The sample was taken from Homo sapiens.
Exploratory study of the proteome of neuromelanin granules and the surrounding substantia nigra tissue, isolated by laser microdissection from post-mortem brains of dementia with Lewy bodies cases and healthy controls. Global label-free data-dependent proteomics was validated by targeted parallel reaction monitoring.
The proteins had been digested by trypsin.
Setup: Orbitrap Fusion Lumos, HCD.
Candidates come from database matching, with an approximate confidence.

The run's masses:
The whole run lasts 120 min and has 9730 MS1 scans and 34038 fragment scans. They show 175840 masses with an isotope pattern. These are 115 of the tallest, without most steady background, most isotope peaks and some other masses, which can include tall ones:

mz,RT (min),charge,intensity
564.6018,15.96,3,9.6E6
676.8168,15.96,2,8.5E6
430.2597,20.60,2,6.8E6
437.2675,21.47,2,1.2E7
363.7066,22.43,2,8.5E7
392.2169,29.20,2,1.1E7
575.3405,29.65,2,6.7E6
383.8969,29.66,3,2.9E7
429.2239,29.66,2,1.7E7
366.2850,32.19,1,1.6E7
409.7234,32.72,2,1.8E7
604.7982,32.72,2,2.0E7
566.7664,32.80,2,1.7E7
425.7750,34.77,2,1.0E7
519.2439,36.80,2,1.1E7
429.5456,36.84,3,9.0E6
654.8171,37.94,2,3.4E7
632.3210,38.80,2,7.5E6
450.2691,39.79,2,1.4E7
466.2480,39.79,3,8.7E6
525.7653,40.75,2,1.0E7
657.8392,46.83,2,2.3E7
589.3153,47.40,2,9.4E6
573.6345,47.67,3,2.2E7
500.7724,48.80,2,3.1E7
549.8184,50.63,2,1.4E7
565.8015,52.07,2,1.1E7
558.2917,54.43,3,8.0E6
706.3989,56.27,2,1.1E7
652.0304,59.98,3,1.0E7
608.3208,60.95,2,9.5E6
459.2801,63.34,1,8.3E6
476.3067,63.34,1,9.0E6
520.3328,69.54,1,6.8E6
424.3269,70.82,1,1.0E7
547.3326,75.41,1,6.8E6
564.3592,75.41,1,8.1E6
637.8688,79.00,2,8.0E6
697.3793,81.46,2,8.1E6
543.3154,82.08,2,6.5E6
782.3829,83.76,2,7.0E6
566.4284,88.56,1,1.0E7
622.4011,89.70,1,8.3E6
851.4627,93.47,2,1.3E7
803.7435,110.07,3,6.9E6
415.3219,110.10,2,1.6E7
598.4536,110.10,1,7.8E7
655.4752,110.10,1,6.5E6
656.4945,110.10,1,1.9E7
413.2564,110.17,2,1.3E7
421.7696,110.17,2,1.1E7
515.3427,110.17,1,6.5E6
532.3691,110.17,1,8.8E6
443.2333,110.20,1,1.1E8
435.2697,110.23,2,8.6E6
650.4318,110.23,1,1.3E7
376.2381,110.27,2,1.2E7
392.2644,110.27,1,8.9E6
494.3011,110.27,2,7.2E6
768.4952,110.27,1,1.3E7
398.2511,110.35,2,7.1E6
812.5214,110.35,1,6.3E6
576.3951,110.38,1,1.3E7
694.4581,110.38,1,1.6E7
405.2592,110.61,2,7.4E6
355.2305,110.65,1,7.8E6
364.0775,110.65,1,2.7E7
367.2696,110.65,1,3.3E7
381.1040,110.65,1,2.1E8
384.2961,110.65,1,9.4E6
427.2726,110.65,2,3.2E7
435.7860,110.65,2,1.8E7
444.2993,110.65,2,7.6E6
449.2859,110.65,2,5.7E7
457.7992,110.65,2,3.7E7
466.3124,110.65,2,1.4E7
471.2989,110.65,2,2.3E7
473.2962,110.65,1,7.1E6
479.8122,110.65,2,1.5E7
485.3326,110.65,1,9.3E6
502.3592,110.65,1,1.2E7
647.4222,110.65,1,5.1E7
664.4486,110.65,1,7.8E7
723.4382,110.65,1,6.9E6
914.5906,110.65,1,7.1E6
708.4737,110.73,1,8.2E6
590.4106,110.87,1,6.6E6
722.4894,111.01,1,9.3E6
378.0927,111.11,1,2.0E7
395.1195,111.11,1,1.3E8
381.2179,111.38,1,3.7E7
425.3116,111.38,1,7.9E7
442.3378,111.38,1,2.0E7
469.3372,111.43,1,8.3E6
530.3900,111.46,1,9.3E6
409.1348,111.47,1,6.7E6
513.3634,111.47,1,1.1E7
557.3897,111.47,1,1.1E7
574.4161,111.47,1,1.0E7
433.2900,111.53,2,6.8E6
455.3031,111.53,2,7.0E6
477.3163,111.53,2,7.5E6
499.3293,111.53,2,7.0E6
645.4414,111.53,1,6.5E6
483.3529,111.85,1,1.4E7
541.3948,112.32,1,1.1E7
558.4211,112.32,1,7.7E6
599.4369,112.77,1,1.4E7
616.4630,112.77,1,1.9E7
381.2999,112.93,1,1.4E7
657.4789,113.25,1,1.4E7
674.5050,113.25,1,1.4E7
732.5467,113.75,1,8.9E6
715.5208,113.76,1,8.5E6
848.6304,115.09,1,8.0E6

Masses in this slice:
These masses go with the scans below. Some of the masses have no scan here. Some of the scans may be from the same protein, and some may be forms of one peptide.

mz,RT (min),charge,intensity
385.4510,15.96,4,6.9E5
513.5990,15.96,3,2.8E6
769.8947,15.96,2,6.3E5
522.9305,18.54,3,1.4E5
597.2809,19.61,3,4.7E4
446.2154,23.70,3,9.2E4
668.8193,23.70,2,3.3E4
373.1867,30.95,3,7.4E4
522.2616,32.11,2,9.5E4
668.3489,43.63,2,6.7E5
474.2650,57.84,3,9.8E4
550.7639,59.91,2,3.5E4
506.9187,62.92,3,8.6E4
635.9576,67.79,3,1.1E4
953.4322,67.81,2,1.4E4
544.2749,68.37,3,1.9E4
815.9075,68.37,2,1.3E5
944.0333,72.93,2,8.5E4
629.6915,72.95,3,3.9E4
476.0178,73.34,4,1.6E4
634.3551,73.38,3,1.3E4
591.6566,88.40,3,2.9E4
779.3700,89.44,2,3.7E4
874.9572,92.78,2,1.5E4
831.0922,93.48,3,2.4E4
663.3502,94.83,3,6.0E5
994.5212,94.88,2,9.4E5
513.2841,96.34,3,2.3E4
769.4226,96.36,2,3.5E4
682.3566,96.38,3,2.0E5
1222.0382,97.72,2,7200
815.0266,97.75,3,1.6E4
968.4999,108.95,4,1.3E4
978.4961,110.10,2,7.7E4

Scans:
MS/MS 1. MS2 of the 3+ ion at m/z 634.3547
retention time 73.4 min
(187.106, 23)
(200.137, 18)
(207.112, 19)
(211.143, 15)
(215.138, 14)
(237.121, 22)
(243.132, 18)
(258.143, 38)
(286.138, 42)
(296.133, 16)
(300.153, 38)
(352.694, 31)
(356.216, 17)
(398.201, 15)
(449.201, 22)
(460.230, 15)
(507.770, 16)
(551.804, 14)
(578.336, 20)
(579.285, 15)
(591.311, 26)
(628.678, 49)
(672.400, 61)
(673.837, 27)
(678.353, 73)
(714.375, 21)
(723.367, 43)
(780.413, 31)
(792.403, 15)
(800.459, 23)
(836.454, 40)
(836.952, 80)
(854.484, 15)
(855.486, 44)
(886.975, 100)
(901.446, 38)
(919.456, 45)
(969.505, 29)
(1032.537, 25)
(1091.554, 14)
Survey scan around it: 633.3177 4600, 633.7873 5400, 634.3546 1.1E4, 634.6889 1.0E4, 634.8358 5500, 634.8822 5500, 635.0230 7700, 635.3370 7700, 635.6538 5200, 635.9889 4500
Suggested sequence: KTLLVEDILGDERFPR
Conf.: 0.90
Close rivals: n/a
Protein: cAMP and cAMP-inhibited cGMP 3',5'-cyclic phosphodiesterase 10A (PDE10A, Q9Y233)
Fragment ions:
(187.106, 23) none
(200.137, 18) none
(207.112, 19) none
(211.143, 15) none
(215.138, 14) none
(237.121, 22) none
(243.132, 18) none
(258.143, 38) none
(286.138, 42) LGD internal
(296.133, 16) none
(300.153, 38) none
(352.694, 31) y5++
(356.216, 17) none
(398.201, 15) none
(449.201, 22) none
(460.230, 15) none
(507.770, 16) none
(551.804, 14) y9++
(578.336, 20) none
(579.285, 15) none
(591.311, 26) none
(628.678, 49) p-NH3+++
(672.400, 61) none
(673.837, 27) y11++
(678.353, 73) none
(714.375, 21) y12-H2O++
(723.367, 43) y12++
(780.413, 31) none
(792.403, 15) none
(800.459, 23) none
(836.454, 40) y14++
(836.952, 80) none
(854.484, 15) none
(855.486, 44) none
(886.975, 100) y15++
(901.446, 38) none
(919.456, 45) none
(969.505, 29) none
(1032.537, 25) none
(1091.554, 14) none

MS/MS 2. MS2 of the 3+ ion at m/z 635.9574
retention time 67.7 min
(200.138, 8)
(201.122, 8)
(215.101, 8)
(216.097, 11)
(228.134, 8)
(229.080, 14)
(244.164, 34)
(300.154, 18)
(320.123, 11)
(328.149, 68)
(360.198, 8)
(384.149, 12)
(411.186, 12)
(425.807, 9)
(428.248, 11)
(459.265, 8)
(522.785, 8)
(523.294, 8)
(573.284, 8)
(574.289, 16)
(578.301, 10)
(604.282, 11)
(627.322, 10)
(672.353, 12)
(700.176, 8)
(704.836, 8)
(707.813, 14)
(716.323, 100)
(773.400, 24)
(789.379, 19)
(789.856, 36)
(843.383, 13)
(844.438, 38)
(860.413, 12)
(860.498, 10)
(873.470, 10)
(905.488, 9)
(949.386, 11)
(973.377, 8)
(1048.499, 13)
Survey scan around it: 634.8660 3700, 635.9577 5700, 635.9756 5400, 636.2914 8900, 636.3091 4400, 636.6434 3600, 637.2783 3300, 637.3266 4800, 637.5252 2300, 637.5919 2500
Suggested sequence: [Acetyl]-ADVFPGNDSTASQDVANR
Conf.: 0.99
Close rivals: n/a
Protein: Protein kinase C alpha type (PRKCA, P17252)
Fragment ions:
(200.138, 8) none
(201.122, 8) none
(215.101, 8) DV internal
(216.097, 11) SQ internal
(228.134, 8) none
(229.080, 14) b2
(244.164, 34) none
(300.154, 18) a3
(320.123, 11) none
(328.149, 68) b3
(360.198, 8) y3
(384.149, 12) PGND internal
(411.186, 12) none
(425.807, 9) none
(428.248, 11) none
(459.265, 8) y4
(522.785, 8) none
(523.294, 8) none
(573.284, 8) none
(574.289, 16) y5
(578.301, 10) none
(604.282, 11) none
(627.322, 10) none
(672.353, 12) none
(700.176, 8) none
(704.836, 8) none
(707.813, 14) y14-NH3++
(716.323, 100) y14++
(773.400, 24) none
(789.379, 19) y7
(789.856, 36) y15++
(843.383, 13) y8-NH3
(844.438, 38) none
(860.413, 12) y8
(860.498, 10) none
(873.470, 10) none
(905.488, 9) none
(949.386, 11) none
(973.377, 8) none
(1048.499, 13) y10

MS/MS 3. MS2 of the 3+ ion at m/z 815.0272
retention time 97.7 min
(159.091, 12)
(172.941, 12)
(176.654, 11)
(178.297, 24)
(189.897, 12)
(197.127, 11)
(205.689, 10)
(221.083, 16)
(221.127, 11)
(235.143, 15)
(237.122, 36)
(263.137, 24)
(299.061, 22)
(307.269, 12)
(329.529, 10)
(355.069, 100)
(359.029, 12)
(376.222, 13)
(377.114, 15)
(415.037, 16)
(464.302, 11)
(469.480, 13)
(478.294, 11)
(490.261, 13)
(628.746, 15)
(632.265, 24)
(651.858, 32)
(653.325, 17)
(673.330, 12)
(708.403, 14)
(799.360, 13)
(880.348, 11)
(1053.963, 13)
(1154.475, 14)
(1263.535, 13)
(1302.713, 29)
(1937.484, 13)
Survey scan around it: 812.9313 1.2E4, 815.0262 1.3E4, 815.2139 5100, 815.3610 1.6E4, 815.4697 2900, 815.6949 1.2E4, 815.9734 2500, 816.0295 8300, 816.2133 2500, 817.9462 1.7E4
Suggested sequence: VYINYYDM[Oxidation]NAANVGWNNSTFA
Conf.: 0.90
Close rivals: n/a
Protein: Macrophage migration inhibitory factor (MIF, P14174)
Fragment ions:
(159.091, 12) imm W
(172.941, 12) none
(176.654, 11) none
(178.297, 24) none
(189.897, 12) none
(197.127, 11) none
(205.689, 10) none
(221.083, 16) none
(221.127, 11) none
(235.143, 15) a2
(237.122, 36) y2
(263.137, 24) b2
(299.061, 22) none
(307.269, 12) none
(329.529, 10) none
(355.069, 100) none
(359.029, 12) none
(376.222, 13) b3
(377.114, 15) none
(415.037, 16) none
(464.302, 11) none
(469.480, 13) none
(478.294, 11) none
(490.261, 13) b4
(628.746, 15) none
(632.265, 24) none
(651.858, 32) none
(653.325, 17) b5
(673.330, 12) none
(708.403, 14) none
(799.360, 13) b6-NH3
(880.348, 11) none
(1053.963, 13) none
(1154.475, 14) none
(1263.535, 13) b10
(1302.713, 29) none
(1937.484, 13) none

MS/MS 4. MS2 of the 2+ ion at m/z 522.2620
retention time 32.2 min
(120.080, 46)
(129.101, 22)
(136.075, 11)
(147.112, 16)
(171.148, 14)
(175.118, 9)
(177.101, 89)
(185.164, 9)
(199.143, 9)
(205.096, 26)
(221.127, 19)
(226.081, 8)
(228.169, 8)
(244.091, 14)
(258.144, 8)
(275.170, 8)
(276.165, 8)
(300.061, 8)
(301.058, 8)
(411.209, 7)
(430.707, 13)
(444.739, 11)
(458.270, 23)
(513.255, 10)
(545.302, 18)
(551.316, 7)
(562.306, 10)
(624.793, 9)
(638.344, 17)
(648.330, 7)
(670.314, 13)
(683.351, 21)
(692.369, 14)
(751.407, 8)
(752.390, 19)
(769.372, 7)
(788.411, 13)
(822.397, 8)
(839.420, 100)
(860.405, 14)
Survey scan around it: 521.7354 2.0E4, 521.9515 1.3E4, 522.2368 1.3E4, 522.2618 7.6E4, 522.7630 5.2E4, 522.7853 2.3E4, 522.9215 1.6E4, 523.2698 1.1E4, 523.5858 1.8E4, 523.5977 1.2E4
Suggested sequence: GFSNSYLQK
Conf.: 0.99
Close rivals: n/a
Protein: cAMP and cAMP-inhibited cGMP 3',5'-cyclic phosphodiesterase 10A (PDE10A, Q9Y233)
Fragment ions:
(120.080, 46) imm F
(129.101, 22) y1-H2O
(136.075, 11) imm Y
(147.112, 16) y1
(171.148, 14) none
(175.118, 9) none
(177.101, 89) a2
(185.164, 9) none
(199.143, 9) none
(205.096, 26) b2
(221.127, 19) none
(226.081, 8) none
(228.169, 8) none
(244.091, 14) none
(258.144, 8) y2-NH3
(275.170, 8) y2
(276.165, 8) none
(300.061, 8) none
(301.058, 8) none
(411.209, 7) y7-H2O++
(430.707, 13) none
(444.739, 11) none
(458.270, 23) none
(513.255, 10) p-H2O++
(545.302, 18) none
(551.316, 7) y4
(562.306, 10) none
(624.793, 9) none
(638.344, 17) y5
(648.330, 7) none
(670.314, 13) none
(683.351, 21) none
(692.369, 14) none
(751.407, 8) none
(752.390, 19) y6
(769.372, 7) none
(788.411, 13) none
(822.397, 8) y7-NH3
(839.420, 100) y7
(860.405, 14) none

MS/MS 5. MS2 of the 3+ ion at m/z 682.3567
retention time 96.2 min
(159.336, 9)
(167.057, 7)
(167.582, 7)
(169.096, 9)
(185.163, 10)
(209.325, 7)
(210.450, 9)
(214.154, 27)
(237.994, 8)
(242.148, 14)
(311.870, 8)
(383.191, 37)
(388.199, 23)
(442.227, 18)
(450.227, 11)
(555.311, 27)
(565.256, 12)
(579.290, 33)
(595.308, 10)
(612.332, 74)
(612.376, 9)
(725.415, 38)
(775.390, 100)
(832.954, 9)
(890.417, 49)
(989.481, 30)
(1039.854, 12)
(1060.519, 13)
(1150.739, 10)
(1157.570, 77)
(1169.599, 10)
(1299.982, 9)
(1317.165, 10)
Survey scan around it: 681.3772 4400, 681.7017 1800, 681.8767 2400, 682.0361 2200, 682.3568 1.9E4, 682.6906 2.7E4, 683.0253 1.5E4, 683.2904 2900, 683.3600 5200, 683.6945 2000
Suggested sequence: [Carbamidomethyl]-AIAELGIYPAVDPLDSTSR
Conf.: 0.75
Close rivals: n/a
Protein: ATP synthase F(1) complex subunit beta, mitochondrial (ATP5F1B, P06576), if the peptide is right
Fragment ions:
(159.336, 9) none
(167.057, 7) none
(167.582, 7) none
(169.096, 9) PA internal
(185.163, 10) none
(209.325, 7) none
(210.450, 9) none
(214.154, 27) a2
(237.994, 8) none
(242.148, 14) b2
(311.870, 8) none
(383.191, 37) PAVD internal
(388.199, 23) y7++
(442.227, 18) b4
(450.227, 11) y4
(555.311, 27) b5
(565.256, 12) y5
(579.290, 33) y11++
(595.308, 10) none
(612.332, 74) b6
(612.376, 9) none
(725.415, 38) b7
(775.390, 100) y7
(832.954, 9) none
(890.417, 49) y8
(989.481, 30) y9
(1039.854, 12) none
(1060.519, 13) y10
(1150.739, 10) none
(1157.570, 77) y11
(1169.599, 10) none
(1299.982, 9) none
(1317.165, 10) none

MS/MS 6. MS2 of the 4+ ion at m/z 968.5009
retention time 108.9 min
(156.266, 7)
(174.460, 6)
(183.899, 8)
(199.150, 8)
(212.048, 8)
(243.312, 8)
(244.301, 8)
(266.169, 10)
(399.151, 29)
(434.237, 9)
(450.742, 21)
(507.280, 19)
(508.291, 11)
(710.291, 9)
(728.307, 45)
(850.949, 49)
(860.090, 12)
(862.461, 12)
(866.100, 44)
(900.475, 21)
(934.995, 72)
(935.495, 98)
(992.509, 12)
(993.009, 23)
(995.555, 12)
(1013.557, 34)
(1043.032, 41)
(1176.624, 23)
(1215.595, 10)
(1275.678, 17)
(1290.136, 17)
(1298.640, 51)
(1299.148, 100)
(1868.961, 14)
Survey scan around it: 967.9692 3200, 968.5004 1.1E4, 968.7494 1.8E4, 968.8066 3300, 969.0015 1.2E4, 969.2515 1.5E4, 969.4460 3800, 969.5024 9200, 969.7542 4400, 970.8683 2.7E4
Suggested sequence: K[Formyl]GSITSVQAIYVPADDLTDPAPATTFAHLDATTVLSR
Conf.: 0.35
Close rivals: n/a
Protein: ATP synthase F(1) complex subunit beta, mitochondrial (ATP5F1B, P06576), if the peptide is right
Fragment ions:
(156.266, 7) none
(174.460, 6) none
(183.899, 8) none
(199.150, 8) none
(212.048, 8) none
(243.312, 8) none
(244.301, 8) none
(266.169, 10) none
(399.151, 29) PADD internal
(434.237, 9) none
(450.742, 21) b9++
(507.280, 19) b10++
(508.291, 11) none
(710.291, 9) none
(728.307, 45) none
(850.949, 49) y16++
(860.090, 12) none
(862.461, 12) y8
(866.100, 44) y25+++
(900.475, 21) b9
(934.995, 72) y18++
(935.495, 98) y18++ M+1
(992.509, 12) y19++
(993.009, 23) y19++ M+1
(995.555, 12) b10-H2O
(1013.557, 34) b10
(1043.032, 41) y20++
(1176.624, 23) b11
(1215.595, 10) none
(1275.678, 17) b12
(1290.136, 17) y25-NH3++
(1298.640, 51) y25++
(1299.148, 100) y25++ M+1
(1868.961, 14) none

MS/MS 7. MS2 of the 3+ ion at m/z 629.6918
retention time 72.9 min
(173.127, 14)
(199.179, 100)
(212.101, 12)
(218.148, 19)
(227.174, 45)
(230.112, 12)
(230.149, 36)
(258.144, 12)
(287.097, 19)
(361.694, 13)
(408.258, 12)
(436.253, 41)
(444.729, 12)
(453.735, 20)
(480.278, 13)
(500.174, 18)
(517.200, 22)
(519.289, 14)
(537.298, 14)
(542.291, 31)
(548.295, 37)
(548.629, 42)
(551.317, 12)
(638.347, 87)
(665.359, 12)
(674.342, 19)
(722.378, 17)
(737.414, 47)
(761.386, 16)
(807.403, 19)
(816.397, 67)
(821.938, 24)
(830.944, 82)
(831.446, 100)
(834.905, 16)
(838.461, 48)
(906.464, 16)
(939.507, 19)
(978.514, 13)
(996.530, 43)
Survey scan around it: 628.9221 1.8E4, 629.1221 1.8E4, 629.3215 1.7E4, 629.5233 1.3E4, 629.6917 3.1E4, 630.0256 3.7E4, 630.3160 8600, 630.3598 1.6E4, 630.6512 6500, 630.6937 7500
Suggested sequence: LIPAGPITQGTTVSAYVAK
Conf.: 0.99
Close rivals: n/a
Protein: cAMP and cAMP-inhibited cGMP 3',5'-cyclic phosphodiesterase 10A (PDE10A, Q9Y233)
Fragment ions:
(173.127, 14) none
(199.179, 100) a2
(212.101, 12) TQ-H2O internal
(218.148, 19) y2
(227.174, 45) b2
(230.112, 12) TQ internal
(230.149, 36) none
(258.144, 12) VSA internal
(287.097, 19) none
(361.694, 13) none
(408.258, 12) none
(436.253, 41) PAGPI internal
(444.729, 12) none
(453.735, 20) none
(480.278, 13) y4
(500.174, 18) none
(517.200, 22) none
(519.289, 14) none
(537.298, 14) PAGPIT internal
(542.291, 31) none
(548.295, 37) none
(548.629, 42) none
(551.317, 12) y5
(638.347, 87) y6
(665.359, 12) none
(674.342, 19) none
(722.378, 17) none
(737.414, 47) y7
(761.386, 16) none
(807.403, 19) none
(816.397, 67) none
(821.938, 24) y17-H2O++
(830.944, 82) y17++
(831.446, 100) y17++ M+1
(834.905, 16) none
(838.461, 48) y8
(906.464, 16) none
(939.507, 19) y9
(978.514, 13) y10-H2O
(996.530, 43) y10

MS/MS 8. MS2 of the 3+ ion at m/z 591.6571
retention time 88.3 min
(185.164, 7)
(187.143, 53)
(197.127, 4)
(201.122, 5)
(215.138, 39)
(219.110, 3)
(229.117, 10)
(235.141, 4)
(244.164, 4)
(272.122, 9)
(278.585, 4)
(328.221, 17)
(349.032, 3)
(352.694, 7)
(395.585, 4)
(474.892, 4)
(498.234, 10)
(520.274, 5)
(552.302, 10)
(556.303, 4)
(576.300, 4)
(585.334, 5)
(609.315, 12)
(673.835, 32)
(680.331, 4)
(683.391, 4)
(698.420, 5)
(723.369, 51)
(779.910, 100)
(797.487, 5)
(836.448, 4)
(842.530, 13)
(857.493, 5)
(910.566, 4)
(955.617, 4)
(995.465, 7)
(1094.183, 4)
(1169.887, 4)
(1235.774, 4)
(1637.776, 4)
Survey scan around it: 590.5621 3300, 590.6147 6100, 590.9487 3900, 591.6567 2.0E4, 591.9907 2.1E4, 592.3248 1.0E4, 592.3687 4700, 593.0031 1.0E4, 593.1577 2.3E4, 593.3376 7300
Compared with scan 1, this peptide measures about 128.09 Da lighter. Recurring here: that scan's y5++, y11++, y12++ and y14++.
Suggested sequence: TLLVEDILGDERFPR
Conf.: 0.90
Close rivals: n/a
Protein: cAMP and cAMP-inhibited cGMP 3',5'-cyclic phosphodiesterase 10A (PDE10A, Q9Y233)
Fragment ions:
(185.164, 7) none
(187.143, 53) a2
(197.127, 4) b2-H2O
(201.122, 5) VE-CO internal
(215.138, 39) b2
(219.110, 3) none
(229.117, 10) VE internal
(235.141, 4) none
(244.164, 4) none
(272.122, 9) none
(278.585, 4) none
(328.221, 17) b3
(349.032, 3) none
(352.694, 7) y5++
(395.585, 4) none
(474.892, 4) none
(498.234, 10) none
(520.274, 5) y13+++
(552.302, 10) none
(556.303, 4) none
(576.300, 4) none
(585.334, 5) none
(609.315, 12) y10++
(673.835, 32) y11++
(680.331, 4) none
(683.391, 4) none
(698.420, 5) none
(723.369, 51) y12++
(779.910, 100) y13++
(797.487, 5) none
(836.448, 4) y14++
(842.530, 13) none
(857.493, 5) none
(910.566, 4) none
(955.617, 4) none
(995.465, 7) none
(1094.183, 4) none
(1169.887, 4) none
(1235.774, 4) none
(1637.776, 4) none

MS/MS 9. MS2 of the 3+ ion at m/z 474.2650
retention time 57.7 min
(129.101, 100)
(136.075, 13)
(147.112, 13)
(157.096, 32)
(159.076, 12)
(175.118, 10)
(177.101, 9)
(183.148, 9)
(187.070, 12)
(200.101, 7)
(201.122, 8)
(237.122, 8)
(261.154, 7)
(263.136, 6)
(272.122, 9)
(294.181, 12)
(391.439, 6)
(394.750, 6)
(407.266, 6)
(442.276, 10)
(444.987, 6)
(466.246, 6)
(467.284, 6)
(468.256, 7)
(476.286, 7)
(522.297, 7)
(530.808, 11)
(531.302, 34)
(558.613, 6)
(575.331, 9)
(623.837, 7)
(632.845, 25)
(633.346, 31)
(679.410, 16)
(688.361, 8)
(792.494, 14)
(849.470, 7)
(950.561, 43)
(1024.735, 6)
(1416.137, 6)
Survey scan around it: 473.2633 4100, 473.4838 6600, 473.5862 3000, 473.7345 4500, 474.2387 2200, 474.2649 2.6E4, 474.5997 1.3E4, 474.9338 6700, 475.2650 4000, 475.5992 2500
Suggested sequence: GVDAQGTLSK[Carbamidomethyl]IFK
Conf.: 0.75
Close rivals: n/a
Protein: Myelin basic protein (MBP, P02686), if the peptide is right
Fragment ions:
(129.101, 100) a2
(136.075, 13) none
(147.112, 13) y1
(157.096, 32) b2
(159.076, 12) GT internal
(175.118, 10) none
(177.101, 9) none
(183.148, 9) none
(187.070, 12) DA internal
(200.101, 7) AQ internal
(201.122, 8) LS internal
(237.122, 8) none
(261.154, 7) none
(263.136, 6) none
(272.122, 9) b3
(294.181, 12) y2
(391.439, 6) none
(394.750, 6) none
(407.266, 6) y3
(442.276, 10) none
(444.987, 6) none
(466.246, 6) none
(467.284, 6) none
(468.256, 7) p-H2O+++
(476.286, 7) none
(522.297, 7) none
(530.808, 11) y9-H2O++
(531.302, 34) y9-NH3++
(558.613, 6) none
(575.331, 9) y10++
(623.837, 7) y11-H2O++
(632.845, 25) y11++
(633.346, 31) y11++ M+1
(679.410, 16) y5
(688.361, 8) none
(792.494, 14) y6
(849.470, 7) none
(950.561, 43) y8
(1024.735, 6) none
(1416.137, 6) none

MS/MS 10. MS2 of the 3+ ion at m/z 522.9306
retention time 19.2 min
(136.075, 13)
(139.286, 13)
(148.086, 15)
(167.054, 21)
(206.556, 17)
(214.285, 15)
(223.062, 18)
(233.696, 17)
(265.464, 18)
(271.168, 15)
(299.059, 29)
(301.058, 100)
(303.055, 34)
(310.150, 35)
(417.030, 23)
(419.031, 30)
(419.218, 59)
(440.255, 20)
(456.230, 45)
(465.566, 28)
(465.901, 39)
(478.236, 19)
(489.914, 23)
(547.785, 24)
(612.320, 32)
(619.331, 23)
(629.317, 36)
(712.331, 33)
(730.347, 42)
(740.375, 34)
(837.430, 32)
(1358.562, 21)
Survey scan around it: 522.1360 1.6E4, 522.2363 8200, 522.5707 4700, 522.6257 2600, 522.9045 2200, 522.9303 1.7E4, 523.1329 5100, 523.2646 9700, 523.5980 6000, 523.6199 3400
Suggested sequence: TAHYGSLPQK[Formyl]SHGR
Conf.: 0.40
Close rivals: n/a
Protein: Myelin basic protein (MBP, P02686), if the peptide is right
Fragment ions:
(136.075, 13) imm Y
(139.286, 13) none
(148.086, 15) none
(167.054, 21) none
(206.556, 17) none
(214.285, 15) none
(223.062, 18) none
(233.696, 17) none
(265.464, 18) none
(271.168, 15) none
(299.059, 29) none
(301.058, 100) none
(303.055, 34) none
(310.150, 35) b3
(417.030, 23) none
(419.031, 30) none
(419.218, 59) y7++
(440.255, 20) none
(456.230, 45) y4
(465.566, 28) y12+++
(465.901, 39) y12+++ M+1
(478.236, 19) b9++
(489.914, 23) none
(547.785, 24) y10++
(612.320, 32) y5
(619.331, 23) none
(629.317, 36) y11++
(712.331, 33) b7-H2O
(730.347, 42) b7
(740.375, 34) y6
(837.430, 32) y7
(1358.562, 21) none

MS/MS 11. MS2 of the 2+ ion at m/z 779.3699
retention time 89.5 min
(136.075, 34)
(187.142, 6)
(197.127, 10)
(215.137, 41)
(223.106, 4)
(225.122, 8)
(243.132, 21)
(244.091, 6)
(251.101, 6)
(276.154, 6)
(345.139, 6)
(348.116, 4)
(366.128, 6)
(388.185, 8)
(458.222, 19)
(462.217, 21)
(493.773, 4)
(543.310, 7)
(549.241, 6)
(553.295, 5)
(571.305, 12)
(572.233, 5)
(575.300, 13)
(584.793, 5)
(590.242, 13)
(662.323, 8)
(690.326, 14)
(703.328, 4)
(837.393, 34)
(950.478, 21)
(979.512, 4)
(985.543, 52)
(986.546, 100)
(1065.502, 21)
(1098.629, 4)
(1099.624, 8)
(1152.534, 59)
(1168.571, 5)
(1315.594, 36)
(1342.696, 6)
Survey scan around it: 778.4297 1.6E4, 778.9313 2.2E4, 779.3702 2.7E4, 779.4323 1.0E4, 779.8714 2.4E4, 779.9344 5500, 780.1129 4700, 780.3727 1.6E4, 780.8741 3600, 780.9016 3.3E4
Suggested sequence: ELYSDLFDIGEEK
Conf.: 0.99
Close rivals: n/a
Protein: cAMP and cAMP-inhibited cGMP 3',5'-cyclic phosphodiesterase 10A (PDE10A, Q9Y233)
Fragment ions:
(136.075, 34) imm Y
(187.142, 6) none
(197.127, 10) none
(215.137, 41) a2
(223.106, 4) YS-CO internal
(225.122, 8) b2-H2O
(243.132, 21) b2
(244.091, 6) none
(251.101, 6) YS internal
(276.154, 6) y2
(345.139, 6) none
(348.116, 4) YSD-H2O internal
(366.128, 6) YSD internal
(388.185, 8) b3-H2O
(458.222, 19) none
(462.217, 21) y4
(493.773, 4) none
(543.310, 7) none
(549.241, 6) none
(553.295, 5) none
(571.305, 12) none
(572.233, 5) none
(575.300, 13) y5
(584.793, 5) none
(590.242, 13) b5-H2O
(662.323, 8) none
(690.326, 14) y6
(703.328, 4) b6-H2O
(837.393, 34) y7
(950.478, 21) y8
(979.512, 4) none
(985.543, 52) none
(986.546, 100) none
(1065.502, 21) y9
(1098.629, 4) none
(1099.624, 8) none
(1152.534, 59) y10
(1168.571, 5) none
(1315.594, 36) y11
(1342.696, 6) none
Likely interfering peptide: LTDQLPLIIVC[Carbamidomethyl]DR, 2+, precursor 778.43. Ions: b4 458.22, y4 549.24, b5 571.31, y5 662.32, y8 985.54, y9 1098.63

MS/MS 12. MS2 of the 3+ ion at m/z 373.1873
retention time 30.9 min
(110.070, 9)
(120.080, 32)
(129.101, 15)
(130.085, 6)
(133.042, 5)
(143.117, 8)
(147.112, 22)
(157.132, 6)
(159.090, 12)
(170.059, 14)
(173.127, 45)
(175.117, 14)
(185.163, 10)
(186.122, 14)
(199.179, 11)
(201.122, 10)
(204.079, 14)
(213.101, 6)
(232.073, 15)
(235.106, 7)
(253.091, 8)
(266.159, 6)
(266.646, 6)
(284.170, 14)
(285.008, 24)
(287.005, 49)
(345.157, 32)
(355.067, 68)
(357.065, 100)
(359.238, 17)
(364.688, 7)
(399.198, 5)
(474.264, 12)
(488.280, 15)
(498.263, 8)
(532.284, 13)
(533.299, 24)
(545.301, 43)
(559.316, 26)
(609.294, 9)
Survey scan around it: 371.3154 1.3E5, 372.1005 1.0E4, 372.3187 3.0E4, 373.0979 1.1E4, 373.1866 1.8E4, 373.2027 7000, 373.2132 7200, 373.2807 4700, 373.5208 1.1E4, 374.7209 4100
Suggested sequence: C[Carbamidomethyl]ALFQVDHK
Conf.: 0.99
Close rivals: n/a
Protein: cAMP and cAMP-inhibited cGMP 3',5'-cyclic phosphodiesterase 10A (PDE10A, Q9Y233)
Fragment ions:
(110.070, 9) imm H
(120.080, 32) imm F
(129.101, 15) y1-H2O
(130.085, 6) y1-NH3
(133.042, 5) a1
(143.117, 8) none
(147.112, 22) y1
(157.132, 6) none
(159.090, 12) none
(170.059, 14) none
(173.127, 45) none
(175.117, 14) none
(185.163, 10) none
(186.122, 14) none
(199.179, 11) none
(201.122, 10) none
(204.079, 14) a2
(213.101, 6) none
(232.073, 15) b2
(235.106, 7) none
(253.091, 8) none
(266.159, 6) y2-H2O
(266.646, 6) none
(284.170, 14) y2
(285.008, 24) none
(287.005, 49) none
(345.157, 32) b3
(355.067, 68) none
(357.065, 100) none
(359.238, 17) none
(364.688, 7) none
(399.198, 5) y3
(474.264, 12) none
(488.280, 15) LFQV internal
(498.263, 8) y4
(532.284, 13) none
(533.299, 24) none
(545.301, 43) none
(559.316, 26) none
(609.294, 9) y5-NH3

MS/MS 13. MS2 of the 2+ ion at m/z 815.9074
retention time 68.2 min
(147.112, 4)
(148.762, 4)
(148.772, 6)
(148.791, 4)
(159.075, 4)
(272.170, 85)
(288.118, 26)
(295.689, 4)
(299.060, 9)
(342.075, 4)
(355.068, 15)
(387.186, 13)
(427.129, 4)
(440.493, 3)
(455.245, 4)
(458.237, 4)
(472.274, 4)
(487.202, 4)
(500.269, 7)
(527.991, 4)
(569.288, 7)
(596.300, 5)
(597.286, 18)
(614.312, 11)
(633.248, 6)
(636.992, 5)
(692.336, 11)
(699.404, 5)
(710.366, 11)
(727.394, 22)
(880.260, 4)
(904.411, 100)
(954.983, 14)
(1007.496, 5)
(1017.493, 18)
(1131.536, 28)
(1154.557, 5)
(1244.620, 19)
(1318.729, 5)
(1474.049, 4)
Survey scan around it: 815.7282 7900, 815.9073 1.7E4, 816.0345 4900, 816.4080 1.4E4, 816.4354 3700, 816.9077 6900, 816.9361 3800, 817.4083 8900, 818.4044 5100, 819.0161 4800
Suggested sequence: TGEVLNIPDAYADPR
Conf.: 0.99
Close rivals: n/a
Protein: cAMP and cAMP-inhibited cGMP 3',5'-cyclic phosphodiesterase 10A (PDE10A, Q9Y233)
Fragment ions:
(147.112, 4) none
(148.762, 4) none
(148.772, 6) none
(148.791, 4) none
(159.075, 4) b2
(272.170, 85) y2
(288.118, 26) b3
(295.689, 4) none
(299.060, 9) none
(342.075, 4) none
(355.068, 15) none
(387.186, 13) b4
(427.129, 4) none
(440.493, 3) none
(455.245, 4) none
(458.237, 4) y4
(472.274, 4) a5
(487.202, 4) none
(500.269, 7) b5
(527.991, 4) none
(569.288, 7) none
(596.300, 5) b6-H2O
(597.286, 18) b6-NH3
(614.312, 11) b6
(633.248, 6) PDAYAD internal
(636.992, 5) none
(692.336, 11) y6
(699.404, 5) a7
(710.366, 11) b7-NH3
(727.394, 22) b7
(880.260, 4) none
(904.411, 100) y8
(954.983, 14) none
(1007.496, 5) none
(1017.493, 18) y9
(1131.536, 28) y10
(1154.557, 5) none
(1244.620, 19) b12
(1318.729, 5) none
(1474.049, 4) none

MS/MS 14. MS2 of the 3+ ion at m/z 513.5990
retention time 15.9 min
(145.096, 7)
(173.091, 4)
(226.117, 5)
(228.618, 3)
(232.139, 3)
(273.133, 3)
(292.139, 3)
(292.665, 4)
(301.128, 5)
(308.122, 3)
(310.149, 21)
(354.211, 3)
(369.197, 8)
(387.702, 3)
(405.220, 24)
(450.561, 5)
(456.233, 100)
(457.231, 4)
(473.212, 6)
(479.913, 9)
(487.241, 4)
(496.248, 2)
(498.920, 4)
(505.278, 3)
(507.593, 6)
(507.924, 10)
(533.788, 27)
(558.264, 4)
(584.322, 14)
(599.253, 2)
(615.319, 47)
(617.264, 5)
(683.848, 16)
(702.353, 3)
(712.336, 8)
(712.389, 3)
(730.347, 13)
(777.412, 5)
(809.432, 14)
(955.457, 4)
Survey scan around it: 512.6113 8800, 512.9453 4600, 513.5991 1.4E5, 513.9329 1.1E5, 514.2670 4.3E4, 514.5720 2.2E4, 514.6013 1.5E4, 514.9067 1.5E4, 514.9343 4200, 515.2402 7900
Suggested sequence: TAHYGSLPQKSHGR
Conf.: 0.99
Close rivals: n/a
Protein: Myelin basic protein (MBP, P02686)
Fragment ions:
(145.096, 7) a2
(173.091, 4) b2
(226.117, 5) PQ internal
(228.618, 3) y4++
(232.139, 3) y2
(273.133, 3) HY-CO internal
(292.139, 3) b3-H2O
(292.665, 4) y5++
(301.128, 5) HY internal
(308.122, 3) YGS internal
(310.149, 21) b3
(354.211, 3) PQK internal
(369.197, 8) y3
(387.702, 3) none
(405.220, 24) y7++
(450.561, 5) none
(456.233, 100) y4
(457.231, 4) none
(473.212, 6) b4
(479.913, 9) y13+++
(487.241, 4) none
(496.248, 2) none
(498.920, 4) none
(505.278, 3) y9++
(507.593, 6) p-H2O+++
(507.924, 10) p-NH3+++
(533.788, 27) y10++
(558.264, 4) none
(584.322, 14) y5
(599.253, 2) b6-H2O
(615.319, 47) y11++
(617.264, 5) b6
(683.848, 16) y12++
(702.353, 3) a7
(712.336, 8) b7-H2O
(712.389, 3) none
(730.347, 13) b7
(777.412, 5) none
(809.432, 14) y7
(955.457, 4) b9

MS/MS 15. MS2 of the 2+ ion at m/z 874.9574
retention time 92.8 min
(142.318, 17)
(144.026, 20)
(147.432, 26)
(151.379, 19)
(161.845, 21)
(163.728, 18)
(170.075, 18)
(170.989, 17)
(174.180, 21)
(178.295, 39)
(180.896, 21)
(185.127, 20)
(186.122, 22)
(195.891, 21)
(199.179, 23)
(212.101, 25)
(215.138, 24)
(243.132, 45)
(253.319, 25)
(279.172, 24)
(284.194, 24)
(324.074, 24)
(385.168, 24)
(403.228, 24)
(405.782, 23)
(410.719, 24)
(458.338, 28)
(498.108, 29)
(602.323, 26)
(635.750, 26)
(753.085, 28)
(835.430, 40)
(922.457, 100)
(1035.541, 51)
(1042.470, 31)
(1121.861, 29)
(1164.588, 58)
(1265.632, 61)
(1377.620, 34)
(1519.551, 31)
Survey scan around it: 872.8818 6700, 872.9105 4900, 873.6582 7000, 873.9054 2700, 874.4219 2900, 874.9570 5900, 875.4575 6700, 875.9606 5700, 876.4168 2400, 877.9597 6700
Suggested sequence: ELLQTELSGFLDAQK[Carbamidomethyl]
Conf.: 0.30
Close rivals: n/a
Protein: Protein S100-A1 (S100A1, P23297), if the peptide is right
Fragment ions:
(142.318, 17) none
(144.026, 20) none
(147.432, 26) none
(151.379, 19) none
(161.845, 21) none
(163.728, 18) none
(170.075, 18) none
(170.989, 17) none
(174.180, 21) none
(178.295, 39) none
(180.896, 21) none
(185.127, 20) none
(186.122, 22) y1-H2O
(195.891, 21) none
(199.179, 23) none
(212.101, 25) none
(215.138, 24) a2
(243.132, 45) b2
(253.319, 25) none
(279.172, 24) none
(284.194, 24) none
(324.074, 24) none
(385.168, 24) none
(403.228, 24) y3
(405.782, 23) none
(410.719, 24) none
(458.338, 28) none
(498.108, 29) none
(602.323, 26) none
(635.750, 26) none
(753.085, 28) none
(835.430, 40) y7
(922.457, 100) y8
(1035.541, 51) y9
(1042.470, 31) none
(1121.861, 29) none
(1164.588, 58) y10
(1265.632, 61) y11
(1377.620, 34) none
(1519.551, 31) none

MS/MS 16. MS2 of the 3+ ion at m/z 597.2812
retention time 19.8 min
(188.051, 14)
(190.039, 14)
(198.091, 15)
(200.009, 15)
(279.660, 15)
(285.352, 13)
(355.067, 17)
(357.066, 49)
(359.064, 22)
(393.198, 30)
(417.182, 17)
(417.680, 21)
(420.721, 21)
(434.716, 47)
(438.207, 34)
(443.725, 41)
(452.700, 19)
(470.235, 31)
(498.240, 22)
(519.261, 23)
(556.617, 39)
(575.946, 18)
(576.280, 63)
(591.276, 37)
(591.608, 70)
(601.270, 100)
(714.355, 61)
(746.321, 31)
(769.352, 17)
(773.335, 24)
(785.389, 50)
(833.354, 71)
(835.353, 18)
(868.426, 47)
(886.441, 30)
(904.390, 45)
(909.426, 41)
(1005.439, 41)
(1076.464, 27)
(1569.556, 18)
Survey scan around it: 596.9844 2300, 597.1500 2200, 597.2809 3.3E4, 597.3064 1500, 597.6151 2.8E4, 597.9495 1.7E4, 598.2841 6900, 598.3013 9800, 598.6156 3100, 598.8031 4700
Suggested sequence: HGSK[Formyl]YLATASTM[Oxidation]DHAR
Conf.: 0.65
Close rivals: [Formyl]-HGSKYLATASTM[Oxidation]DHAR, probability 0.20
Positional isomers that this scan does not fully resolve.
Protein: Myelin basic protein (MBP, P02686)
Fragment ions, taking the likeliest candidate:
(188.051, 14) none
(190.039, 14) none
(198.091, 15) none
(200.009, 15) none
(279.660, 15) none
(285.352, 13) none
(355.067, 17) none
(357.066, 49) none
(359.064, 22) none
(393.198, 30) b7++
(417.182, 17) y7++
(417.680, 21) none
(420.721, 21) none
(434.716, 47) b8-H2O++
(438.207, 34) b4
(443.725, 41) b8++
(452.700, 19) y8++
(470.235, 31) b9-H2O++
(498.240, 22) y4
(519.261, 23) none
(556.617, 39) none
(575.946, 18) p-CH4SO+++
(576.280, 63) none
(591.276, 37) p-H2O+++
(591.608, 70) p-NH3+++
(601.270, 100) b5
(714.355, 61) b6
(746.321, 31) y6
(769.352, 17) y7-CH4SO
(773.335, 24) none
(785.389, 50) b7
(833.354, 71) y7
(835.353, 18) none
(868.426, 47) b8-H2O
(886.441, 30) b8
(904.390, 45) y8
(909.426, 41) none
(1005.439, 41) y9
(1076.464, 27) y10
(1569.556, 18) none

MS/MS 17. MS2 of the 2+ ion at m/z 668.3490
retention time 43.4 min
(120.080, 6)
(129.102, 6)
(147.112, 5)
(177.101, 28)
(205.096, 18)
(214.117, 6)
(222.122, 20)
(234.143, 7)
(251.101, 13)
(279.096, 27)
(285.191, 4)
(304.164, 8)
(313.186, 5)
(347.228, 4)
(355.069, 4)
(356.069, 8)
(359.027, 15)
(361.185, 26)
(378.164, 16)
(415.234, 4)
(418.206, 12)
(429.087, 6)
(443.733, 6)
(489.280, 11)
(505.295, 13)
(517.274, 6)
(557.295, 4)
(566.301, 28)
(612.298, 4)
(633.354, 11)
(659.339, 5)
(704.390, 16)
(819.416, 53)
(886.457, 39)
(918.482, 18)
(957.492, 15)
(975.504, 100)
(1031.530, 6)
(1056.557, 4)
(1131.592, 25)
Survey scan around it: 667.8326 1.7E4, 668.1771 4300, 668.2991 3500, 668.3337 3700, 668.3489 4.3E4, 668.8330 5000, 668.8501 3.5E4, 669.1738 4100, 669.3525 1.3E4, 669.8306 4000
Suggested sequence: GFK[Formyl]GVDAQGTLSK
Conf.: 0.90
Close rivals: n/a
Protein: Myelin basic protein (MBP, P02686)
Fragment ions:
(120.080, 6) imm F
(129.102, 6) y1-H2O
(147.112, 5) y1
(177.101, 28) a2
(205.096, 18) b2
(214.117, 6) K[Formyl]G internal
(222.122, 20) none
(234.143, 7) y2
(251.101, 13) none
(279.096, 27) none
(285.191, 4) none
(304.164, 8) FK[Formyl] internal
(313.186, 5) K[Formyl]GV internal
(347.228, 4) y3
(355.069, 4) none
(356.069, 8) none
(359.027, 15) none
(361.185, 26) b3
(378.164, 16) none
(415.234, 4) none
(418.206, 12) b4
(429.087, 6) none
(443.733, 6) none
(489.280, 11) a5
(505.295, 13) y5
(517.274, 6) b5
(557.295, 4) y11-H2O++
(566.301, 28) y11++
(612.298, 4) none
(633.354, 11) y6
(659.339, 5) p-H2O++
(704.390, 16) y7
(819.416, 53) y8
(886.457, 39) none
(918.482, 18) y9
(957.492, 15) y10-H2O
(975.504, 100) y10
(1031.530, 6) none
(1056.557, 4) none
(1131.592, 25) y11

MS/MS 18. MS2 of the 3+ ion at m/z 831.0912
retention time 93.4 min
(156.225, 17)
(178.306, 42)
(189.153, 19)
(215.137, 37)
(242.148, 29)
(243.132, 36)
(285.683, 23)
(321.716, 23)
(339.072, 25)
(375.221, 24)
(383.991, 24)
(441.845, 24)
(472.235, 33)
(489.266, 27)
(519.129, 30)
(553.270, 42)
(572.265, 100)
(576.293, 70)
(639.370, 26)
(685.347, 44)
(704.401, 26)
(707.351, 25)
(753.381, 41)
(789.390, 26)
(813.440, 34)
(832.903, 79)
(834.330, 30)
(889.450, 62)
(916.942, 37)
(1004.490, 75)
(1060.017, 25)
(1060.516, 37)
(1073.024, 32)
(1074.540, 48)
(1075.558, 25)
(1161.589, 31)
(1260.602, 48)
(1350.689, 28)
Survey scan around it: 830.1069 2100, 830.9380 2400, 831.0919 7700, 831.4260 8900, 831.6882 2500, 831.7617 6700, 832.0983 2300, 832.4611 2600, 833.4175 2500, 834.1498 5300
Suggested sequence: ELLQTELSGFLDAQKDVDAVD[Carbamidomethyl]K
Conf.: 0.30
Close rivals: n/a
Protein: Protein S100-A1 (S100A1, P23297), if the peptide is right
Fragment ions:
(156.225, 17) none
(178.306, 42) none
(189.153, 19) none
(215.137, 37) a2
(242.148, 29) none
(243.132, 36) b2
(285.683, 23) none
(321.716, 23) none
(339.072, 25) none
(375.221, 24) none
(383.991, 24) none
(441.845, 24) none
(472.235, 33) y4-NH3
(489.266, 27) y4
(519.129, 30) none
(553.270, 42) none
(572.265, 100) none
(576.293, 70) none
(639.370, 26) none
(685.347, 44) y6-H2O
(704.401, 26) none
(707.351, 25) none
(753.381, 41) none
(789.390, 26) y14++
(813.440, 34) none
(832.903, 79) y15++
(834.330, 30) none
(889.450, 62) y16++
(916.942, 37) none
(1004.490, 75) y18++
(1060.017, 25) y19-NH3++
(1060.516, 37) y19-NH3++ M+1
(1073.024, 32) none
(1074.540, 48) y9
(1075.558, 25) none
(1161.589, 31) none
(1260.602, 48) y11
(1350.689, 28) none

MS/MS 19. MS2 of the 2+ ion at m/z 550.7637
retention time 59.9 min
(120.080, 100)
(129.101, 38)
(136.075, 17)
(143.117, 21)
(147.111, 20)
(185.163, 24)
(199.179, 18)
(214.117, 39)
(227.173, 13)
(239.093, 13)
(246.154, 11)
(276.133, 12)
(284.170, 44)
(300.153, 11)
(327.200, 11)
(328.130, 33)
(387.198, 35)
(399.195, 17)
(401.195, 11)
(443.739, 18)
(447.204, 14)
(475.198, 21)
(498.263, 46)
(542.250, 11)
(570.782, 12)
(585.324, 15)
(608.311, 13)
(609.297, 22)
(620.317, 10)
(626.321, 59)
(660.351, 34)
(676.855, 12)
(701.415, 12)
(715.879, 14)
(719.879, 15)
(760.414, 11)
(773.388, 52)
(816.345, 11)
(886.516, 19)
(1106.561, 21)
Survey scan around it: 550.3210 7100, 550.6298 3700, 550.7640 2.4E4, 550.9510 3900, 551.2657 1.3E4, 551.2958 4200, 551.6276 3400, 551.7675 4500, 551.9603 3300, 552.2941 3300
Against scan 12, the neutral mass is about 17.03 Da lighter. Recurring here: scan 12's y1, y2, y3 and y4. Shifted by that mass: that scan's b3 to 328.13.
Suggested sequence: C[Pyro-carbamidomethyl]ALFQVDHK
Conf.: 0.75
Close rivals: n/a
Protein: cAMP and cAMP-inhibited cGMP 3',5'-cyclic phosphodiesterase 10A (PDE10A, Q9Y233), if the peptide is right
Fragment ions:
(120.080, 100) imm F
(129.101, 38) y1-H2O
(136.075, 17) none
(143.117, 21) none
(147.111, 20) y1
(185.163, 24) none
(199.179, 18) none
(214.117, 39) none
(227.173, 13) none
(239.093, 13) none
(246.154, 11) none
(276.133, 12) FQ internal
(284.170, 44) y2
(300.153, 11) none
(327.200, 11) none
(328.130, 33) b3
(387.198, 35) y6++
(399.195, 17) y3
(401.195, 11) none
(443.739, 18) y7++
(447.204, 14) a4
(475.198, 21) b4
(498.263, 46) y4
(542.250, 11) p-NH3++
(570.782, 12) none
(585.324, 15) none
(608.311, 13) y5-H2O
(609.297, 22) y5-NH3
(620.317, 10) none
(626.321, 59) y5
(660.351, 34) none
(676.855, 12) none
(701.415, 12) none
(715.879, 14) none
(719.879, 15) none
(760.414, 11) none
(773.388, 52) y6
(816.345, 11) none
(886.516, 19) none
(1106.561, 21) none

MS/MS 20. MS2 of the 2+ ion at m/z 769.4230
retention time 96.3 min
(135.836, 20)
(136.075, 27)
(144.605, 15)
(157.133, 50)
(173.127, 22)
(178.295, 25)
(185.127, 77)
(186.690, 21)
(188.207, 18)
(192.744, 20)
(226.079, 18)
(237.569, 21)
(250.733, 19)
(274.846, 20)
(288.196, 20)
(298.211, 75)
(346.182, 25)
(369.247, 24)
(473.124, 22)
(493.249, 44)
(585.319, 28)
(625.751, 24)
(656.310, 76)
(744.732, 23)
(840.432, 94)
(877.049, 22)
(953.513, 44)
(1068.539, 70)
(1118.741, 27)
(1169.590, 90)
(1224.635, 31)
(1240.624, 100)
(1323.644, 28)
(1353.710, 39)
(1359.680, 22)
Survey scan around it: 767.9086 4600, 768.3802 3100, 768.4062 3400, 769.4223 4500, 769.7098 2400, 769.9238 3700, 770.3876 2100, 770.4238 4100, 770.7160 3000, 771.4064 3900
Suggested sequence: AIIATDLALYFGNR
Conf.: 0.99
Close rivals: n/a
Protein: cAMP and cAMP-inhibited cGMP 3',5'-cyclic phosphodiesterase 10A (PDE10A, Q9Y233)
Fragment ions:
(135.836, 20) none
(136.075, 27) imm Y
(144.605, 15) none
(157.133, 50) a2
(173.127, 22) none
(178.295, 25) none
(185.127, 77) b2
(186.690, 21) none
(188.207, 18) none
(192.744, 20) none
(226.079, 18) none
(237.569, 21) none
(250.733, 19) none
(274.846, 20) none
(288.196, 20) none
(298.211, 75) b3
(346.182, 25) y3
(369.247, 24) b4
(473.124, 22) none
(493.249, 44) y4
(585.319, 28) b6
(625.751, 24) none
(656.310, 76) y5
(744.732, 23) none
(840.432, 94) y7
(877.049, 22) none
(953.513, 44) y8
(1068.539, 70) y9
(1118.741, 27) none
(1169.590, 90) y10
(1224.635, 31) none
(1240.624, 100) y11
(1323.644, 28) none
(1353.710, 39) y12
(1359.680, 22) none

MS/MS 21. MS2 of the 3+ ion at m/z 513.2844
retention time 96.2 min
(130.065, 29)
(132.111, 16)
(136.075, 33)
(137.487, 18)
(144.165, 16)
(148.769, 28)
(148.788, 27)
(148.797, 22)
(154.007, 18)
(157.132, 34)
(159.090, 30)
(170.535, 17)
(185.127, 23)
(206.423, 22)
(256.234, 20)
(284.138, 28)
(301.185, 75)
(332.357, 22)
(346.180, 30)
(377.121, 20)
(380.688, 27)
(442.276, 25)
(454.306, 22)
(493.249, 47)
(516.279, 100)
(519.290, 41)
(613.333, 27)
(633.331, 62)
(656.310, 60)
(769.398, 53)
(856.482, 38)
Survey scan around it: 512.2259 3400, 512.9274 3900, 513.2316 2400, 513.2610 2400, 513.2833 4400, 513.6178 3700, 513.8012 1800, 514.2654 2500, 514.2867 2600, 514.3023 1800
Same neutral mass as scan 20, at another charge and at about the same time. Shared peaks include that scan's b2, y3, y4 and y5.
Suggested sequence: AIIATDLALYFGNR
Conf.: 0.90
Close rivals: n/a
Protein: cAMP and cAMP-inhibited cGMP 3',5'-cyclic phosphodiesterase 10A (PDE10A, Q9Y233)
Fragment ions:
(130.065, 29) none
(132.111, 16) none
(136.075, 33) imm Y
(137.487, 18) none
(144.165, 16) none
(148.769, 28) none
(148.788, 27) none
(148.797, 22) none
(154.007, 18) none
(157.132, 34) a2
(159.090, 30) none
(170.535, 17) none
(185.127, 23) b2
(206.423, 22) none
(256.234, 20) none
(284.138, 28) none
(301.185, 75) none
(332.357, 22) none
(346.180, 30) y3
(377.121, 20) none
(380.688, 27) none
(442.276, 25) none
(454.306, 22) none
(493.249, 47) y4
(516.279, 100) none
(519.290, 41) none
(613.333, 27) none
(633.331, 62) none
(656.310, 60) y5
(769.398, 53) y6
(856.482, 38) none

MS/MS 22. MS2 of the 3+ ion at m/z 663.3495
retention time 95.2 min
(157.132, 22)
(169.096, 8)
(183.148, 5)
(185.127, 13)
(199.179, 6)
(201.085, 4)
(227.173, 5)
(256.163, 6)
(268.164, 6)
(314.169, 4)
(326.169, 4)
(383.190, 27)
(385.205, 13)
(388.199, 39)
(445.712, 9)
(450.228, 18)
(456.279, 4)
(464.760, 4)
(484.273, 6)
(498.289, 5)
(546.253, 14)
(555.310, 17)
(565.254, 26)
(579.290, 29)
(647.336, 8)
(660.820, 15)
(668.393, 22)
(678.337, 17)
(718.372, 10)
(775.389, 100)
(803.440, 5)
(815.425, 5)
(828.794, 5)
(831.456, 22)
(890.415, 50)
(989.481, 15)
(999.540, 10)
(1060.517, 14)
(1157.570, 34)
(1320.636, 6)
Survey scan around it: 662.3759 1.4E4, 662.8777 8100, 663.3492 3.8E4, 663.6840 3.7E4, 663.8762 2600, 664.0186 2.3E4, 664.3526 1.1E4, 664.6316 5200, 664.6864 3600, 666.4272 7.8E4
Suggested sequence: AIAELGIYPAVDPLDSTSR
Conf.: 0.99
Close rivals: n/a
Protein: ATP synthase F(1) complex subunit beta, mitochondrial (ATP5F1B, P06576)
Fragment ions:
(157.132, 22) a2
(169.096, 8) PA internal
(183.148, 5) none
(185.127, 13) b2
(199.179, 6) none
(201.085, 4) AE internal
(227.173, 5) none
(256.163, 6) b3
(268.164, 6) PAV internal
(314.169, 4) IAE internal
(326.169, 4) DPL internal
(383.190, 27) PAVD internal
(385.205, 13) b4
(388.199, 39) y7++
(445.712, 9) y8++
(450.228, 18) y4
(456.279, 4) none
(464.760, 4) none
(484.273, 6) none
(498.289, 5) b5
(546.253, 14) none
(555.310, 17) b6
(565.254, 26) y5
(579.290, 29) y11++
(647.336, 8) none
(660.820, 15) y12++
(668.393, 22) b7
(678.337, 17) y6
(718.372, 10) none
(775.389, 100) y7
(803.440, 5) none
(815.425, 5) none
(828.794, 5) none
(831.456, 22) b8
(890.415, 50) y8
(989.481, 15) y9
(999.540, 10) b10
(1060.517, 14) y10
(1157.570, 34) y11
(1320.636, 6) y12

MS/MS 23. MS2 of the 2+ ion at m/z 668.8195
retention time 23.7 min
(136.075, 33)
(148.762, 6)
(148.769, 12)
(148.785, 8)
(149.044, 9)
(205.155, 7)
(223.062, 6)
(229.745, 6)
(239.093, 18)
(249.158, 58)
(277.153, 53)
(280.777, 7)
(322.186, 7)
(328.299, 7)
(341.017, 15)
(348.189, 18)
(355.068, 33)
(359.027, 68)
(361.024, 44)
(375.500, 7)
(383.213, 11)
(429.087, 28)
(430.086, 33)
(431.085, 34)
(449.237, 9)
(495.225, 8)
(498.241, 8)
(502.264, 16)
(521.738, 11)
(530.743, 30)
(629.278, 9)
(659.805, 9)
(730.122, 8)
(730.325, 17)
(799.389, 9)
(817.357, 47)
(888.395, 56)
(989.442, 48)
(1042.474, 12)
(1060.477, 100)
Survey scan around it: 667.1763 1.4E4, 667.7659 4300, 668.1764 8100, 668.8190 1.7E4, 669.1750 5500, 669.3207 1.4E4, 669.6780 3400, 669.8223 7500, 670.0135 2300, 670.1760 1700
Suggested sequence: YLATASTMDHAR
Conf.: 0.99
Close rivals: n/a
Protein: Myelin basic protein (MBP, P02686)
Fragment ions:
(136.075, 33) imm Y
(148.762, 6) none
(148.769, 12) none
(148.785, 8) none
(149.044, 9) none
(205.155, 7) none
(223.062, 6) none
(229.745, 6) none
(239.093, 18) none
(249.158, 58) a2
(277.153, 53) b2
(280.777, 7) none
(322.186, 7) none
(328.299, 7) none
(341.017, 15) none
(348.189, 18) b3
(355.068, 33) none
(359.027, 68) none
(361.024, 44) none
(375.500, 7) none
(383.213, 11) y3
(429.087, 28) none
(430.086, 33) none
(431.085, 34) none
(449.237, 9) b4
(495.225, 8) y9++
(498.241, 8) y4
(502.264, 16) b5-H2O
(521.738, 11) y10-H2O++
(530.743, 30) y10++
(629.278, 9) y5
(659.805, 9) p-H2O++
(730.122, 8) none
(730.325, 17) y6
(799.389, 9) none
(817.357, 47) y7
(888.395, 56) y8
(989.442, 48) y9
(1042.474, 12) y10-H2O
(1060.477, 100) y10

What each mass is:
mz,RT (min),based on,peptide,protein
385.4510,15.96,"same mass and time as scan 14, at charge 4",TAHYGSLPQKSHGR,MBP
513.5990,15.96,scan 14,TAHYGSLPQKSHGR,MBP
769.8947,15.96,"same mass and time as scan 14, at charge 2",TAHYGSLPQKSHGR,MBP
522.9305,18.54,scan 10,TAHYGSLPQK[Formyl]SHGR (only a guess),"MBP, if the peptide is right"
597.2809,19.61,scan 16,HGSK[Formyl]YLATASTM[Oxidation]DHAR (site uncertain),MBP
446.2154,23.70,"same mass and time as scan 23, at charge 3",YLATASTMDHAR,MBP
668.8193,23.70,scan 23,YLATASTMDHAR,MBP
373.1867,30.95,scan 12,C[Carbamidomethyl]ALFQVDHK,PDE10A
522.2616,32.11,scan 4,GFSNSYLQK,PDE10A
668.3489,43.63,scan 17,GFK[Formyl]GVDAQGTLSK,MBP
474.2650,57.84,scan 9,GVDAQGTLSK[Carbamidomethyl]IFK (uncertain),"MBP, if the peptide is right"
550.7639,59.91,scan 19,C[Pyro-carbamidomethyl]ALFQVDHK (uncertain),"PDE10A, if the peptide is right"
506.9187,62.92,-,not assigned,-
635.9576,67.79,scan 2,[Acetyl]-ADVFPGNDSTASQDVANR,PRKCA
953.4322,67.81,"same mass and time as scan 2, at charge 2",[Acetyl]-ADVFPGNDSTASQDVANR,PRKCA
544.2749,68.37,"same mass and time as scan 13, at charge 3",TGEVLNIPDAYADPR,PDE10A
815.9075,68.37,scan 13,TGEVLNIPDAYADPR,PDE10A
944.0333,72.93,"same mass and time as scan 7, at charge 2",LIPAGPITQGTTVSAYVAK,PDE10A
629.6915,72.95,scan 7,LIPAGPITQGTTVSAYVAK,PDE10A
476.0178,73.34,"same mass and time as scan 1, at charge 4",KTLLVEDILGDERFPR,PDE10A
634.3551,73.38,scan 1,KTLLVEDILGDERFPR,PDE10A
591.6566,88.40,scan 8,TLLVEDILGDERFPR,PDE10A
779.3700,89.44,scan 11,ELYSDLFDIGEEK,PDE10A
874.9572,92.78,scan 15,ELLQTELSGFLDAQK[Carbamidomethyl] (only a guess),"S100A1, if the peptide is right"
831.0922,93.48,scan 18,ELLQTELSGFLDAQKDVDAVD[Carbamidomethyl]K (only a guess),"S100A1, if the peptide is right"
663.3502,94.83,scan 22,AIAELGIYPAVDPLDSTSR,ATP5F1B
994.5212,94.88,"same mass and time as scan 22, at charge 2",AIAELGIYPAVDPLDSTSR,ATP5F1B
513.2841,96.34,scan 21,AIIATDLALYFGNR,PDE10A
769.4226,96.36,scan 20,AIIATDLALYFGNR,PDE10A
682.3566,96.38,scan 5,[Carbamidomethyl]-AIAELGIYPAVDPLDSTSR (uncertain),"ATP5F1B, if the peptide is right"
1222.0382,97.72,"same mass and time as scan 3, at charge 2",VYINYYDM[Oxidation]NAANVGWNNSTFA,MIF
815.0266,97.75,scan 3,VYINYYDM[Oxidation]NAANVGWNNSTFA,MIF
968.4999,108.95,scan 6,K[Formyl]GSITSVQAIYVPADDLTDPAPATTFAHLDATTVLSR (only a guess),"ATP5F1B, if the peptide is right"
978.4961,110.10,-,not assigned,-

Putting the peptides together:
- Scans 1, 4, 7, 8, 11, 12, 13, 20 and 21: 8 peptides of cAMP and cAMP-inhibited cGMP 3',5'-cyclic phosphodiesterase 10A (PDE10A, Q9Y233). These scans cover residues 415-433, 436-451, 563-571, 574-586, 613-627, 835-843 and 895-908 of its 1055 residues. Scan 19 may belong here too.
- Scans 14, 16, 17 and 23: 4 peptides of Myelin basic protein (MBP, P02686). These scans cover residues 144-159, 200-213 and 274-286 of its 304 residues. Scans 9 and 10 may belong here too.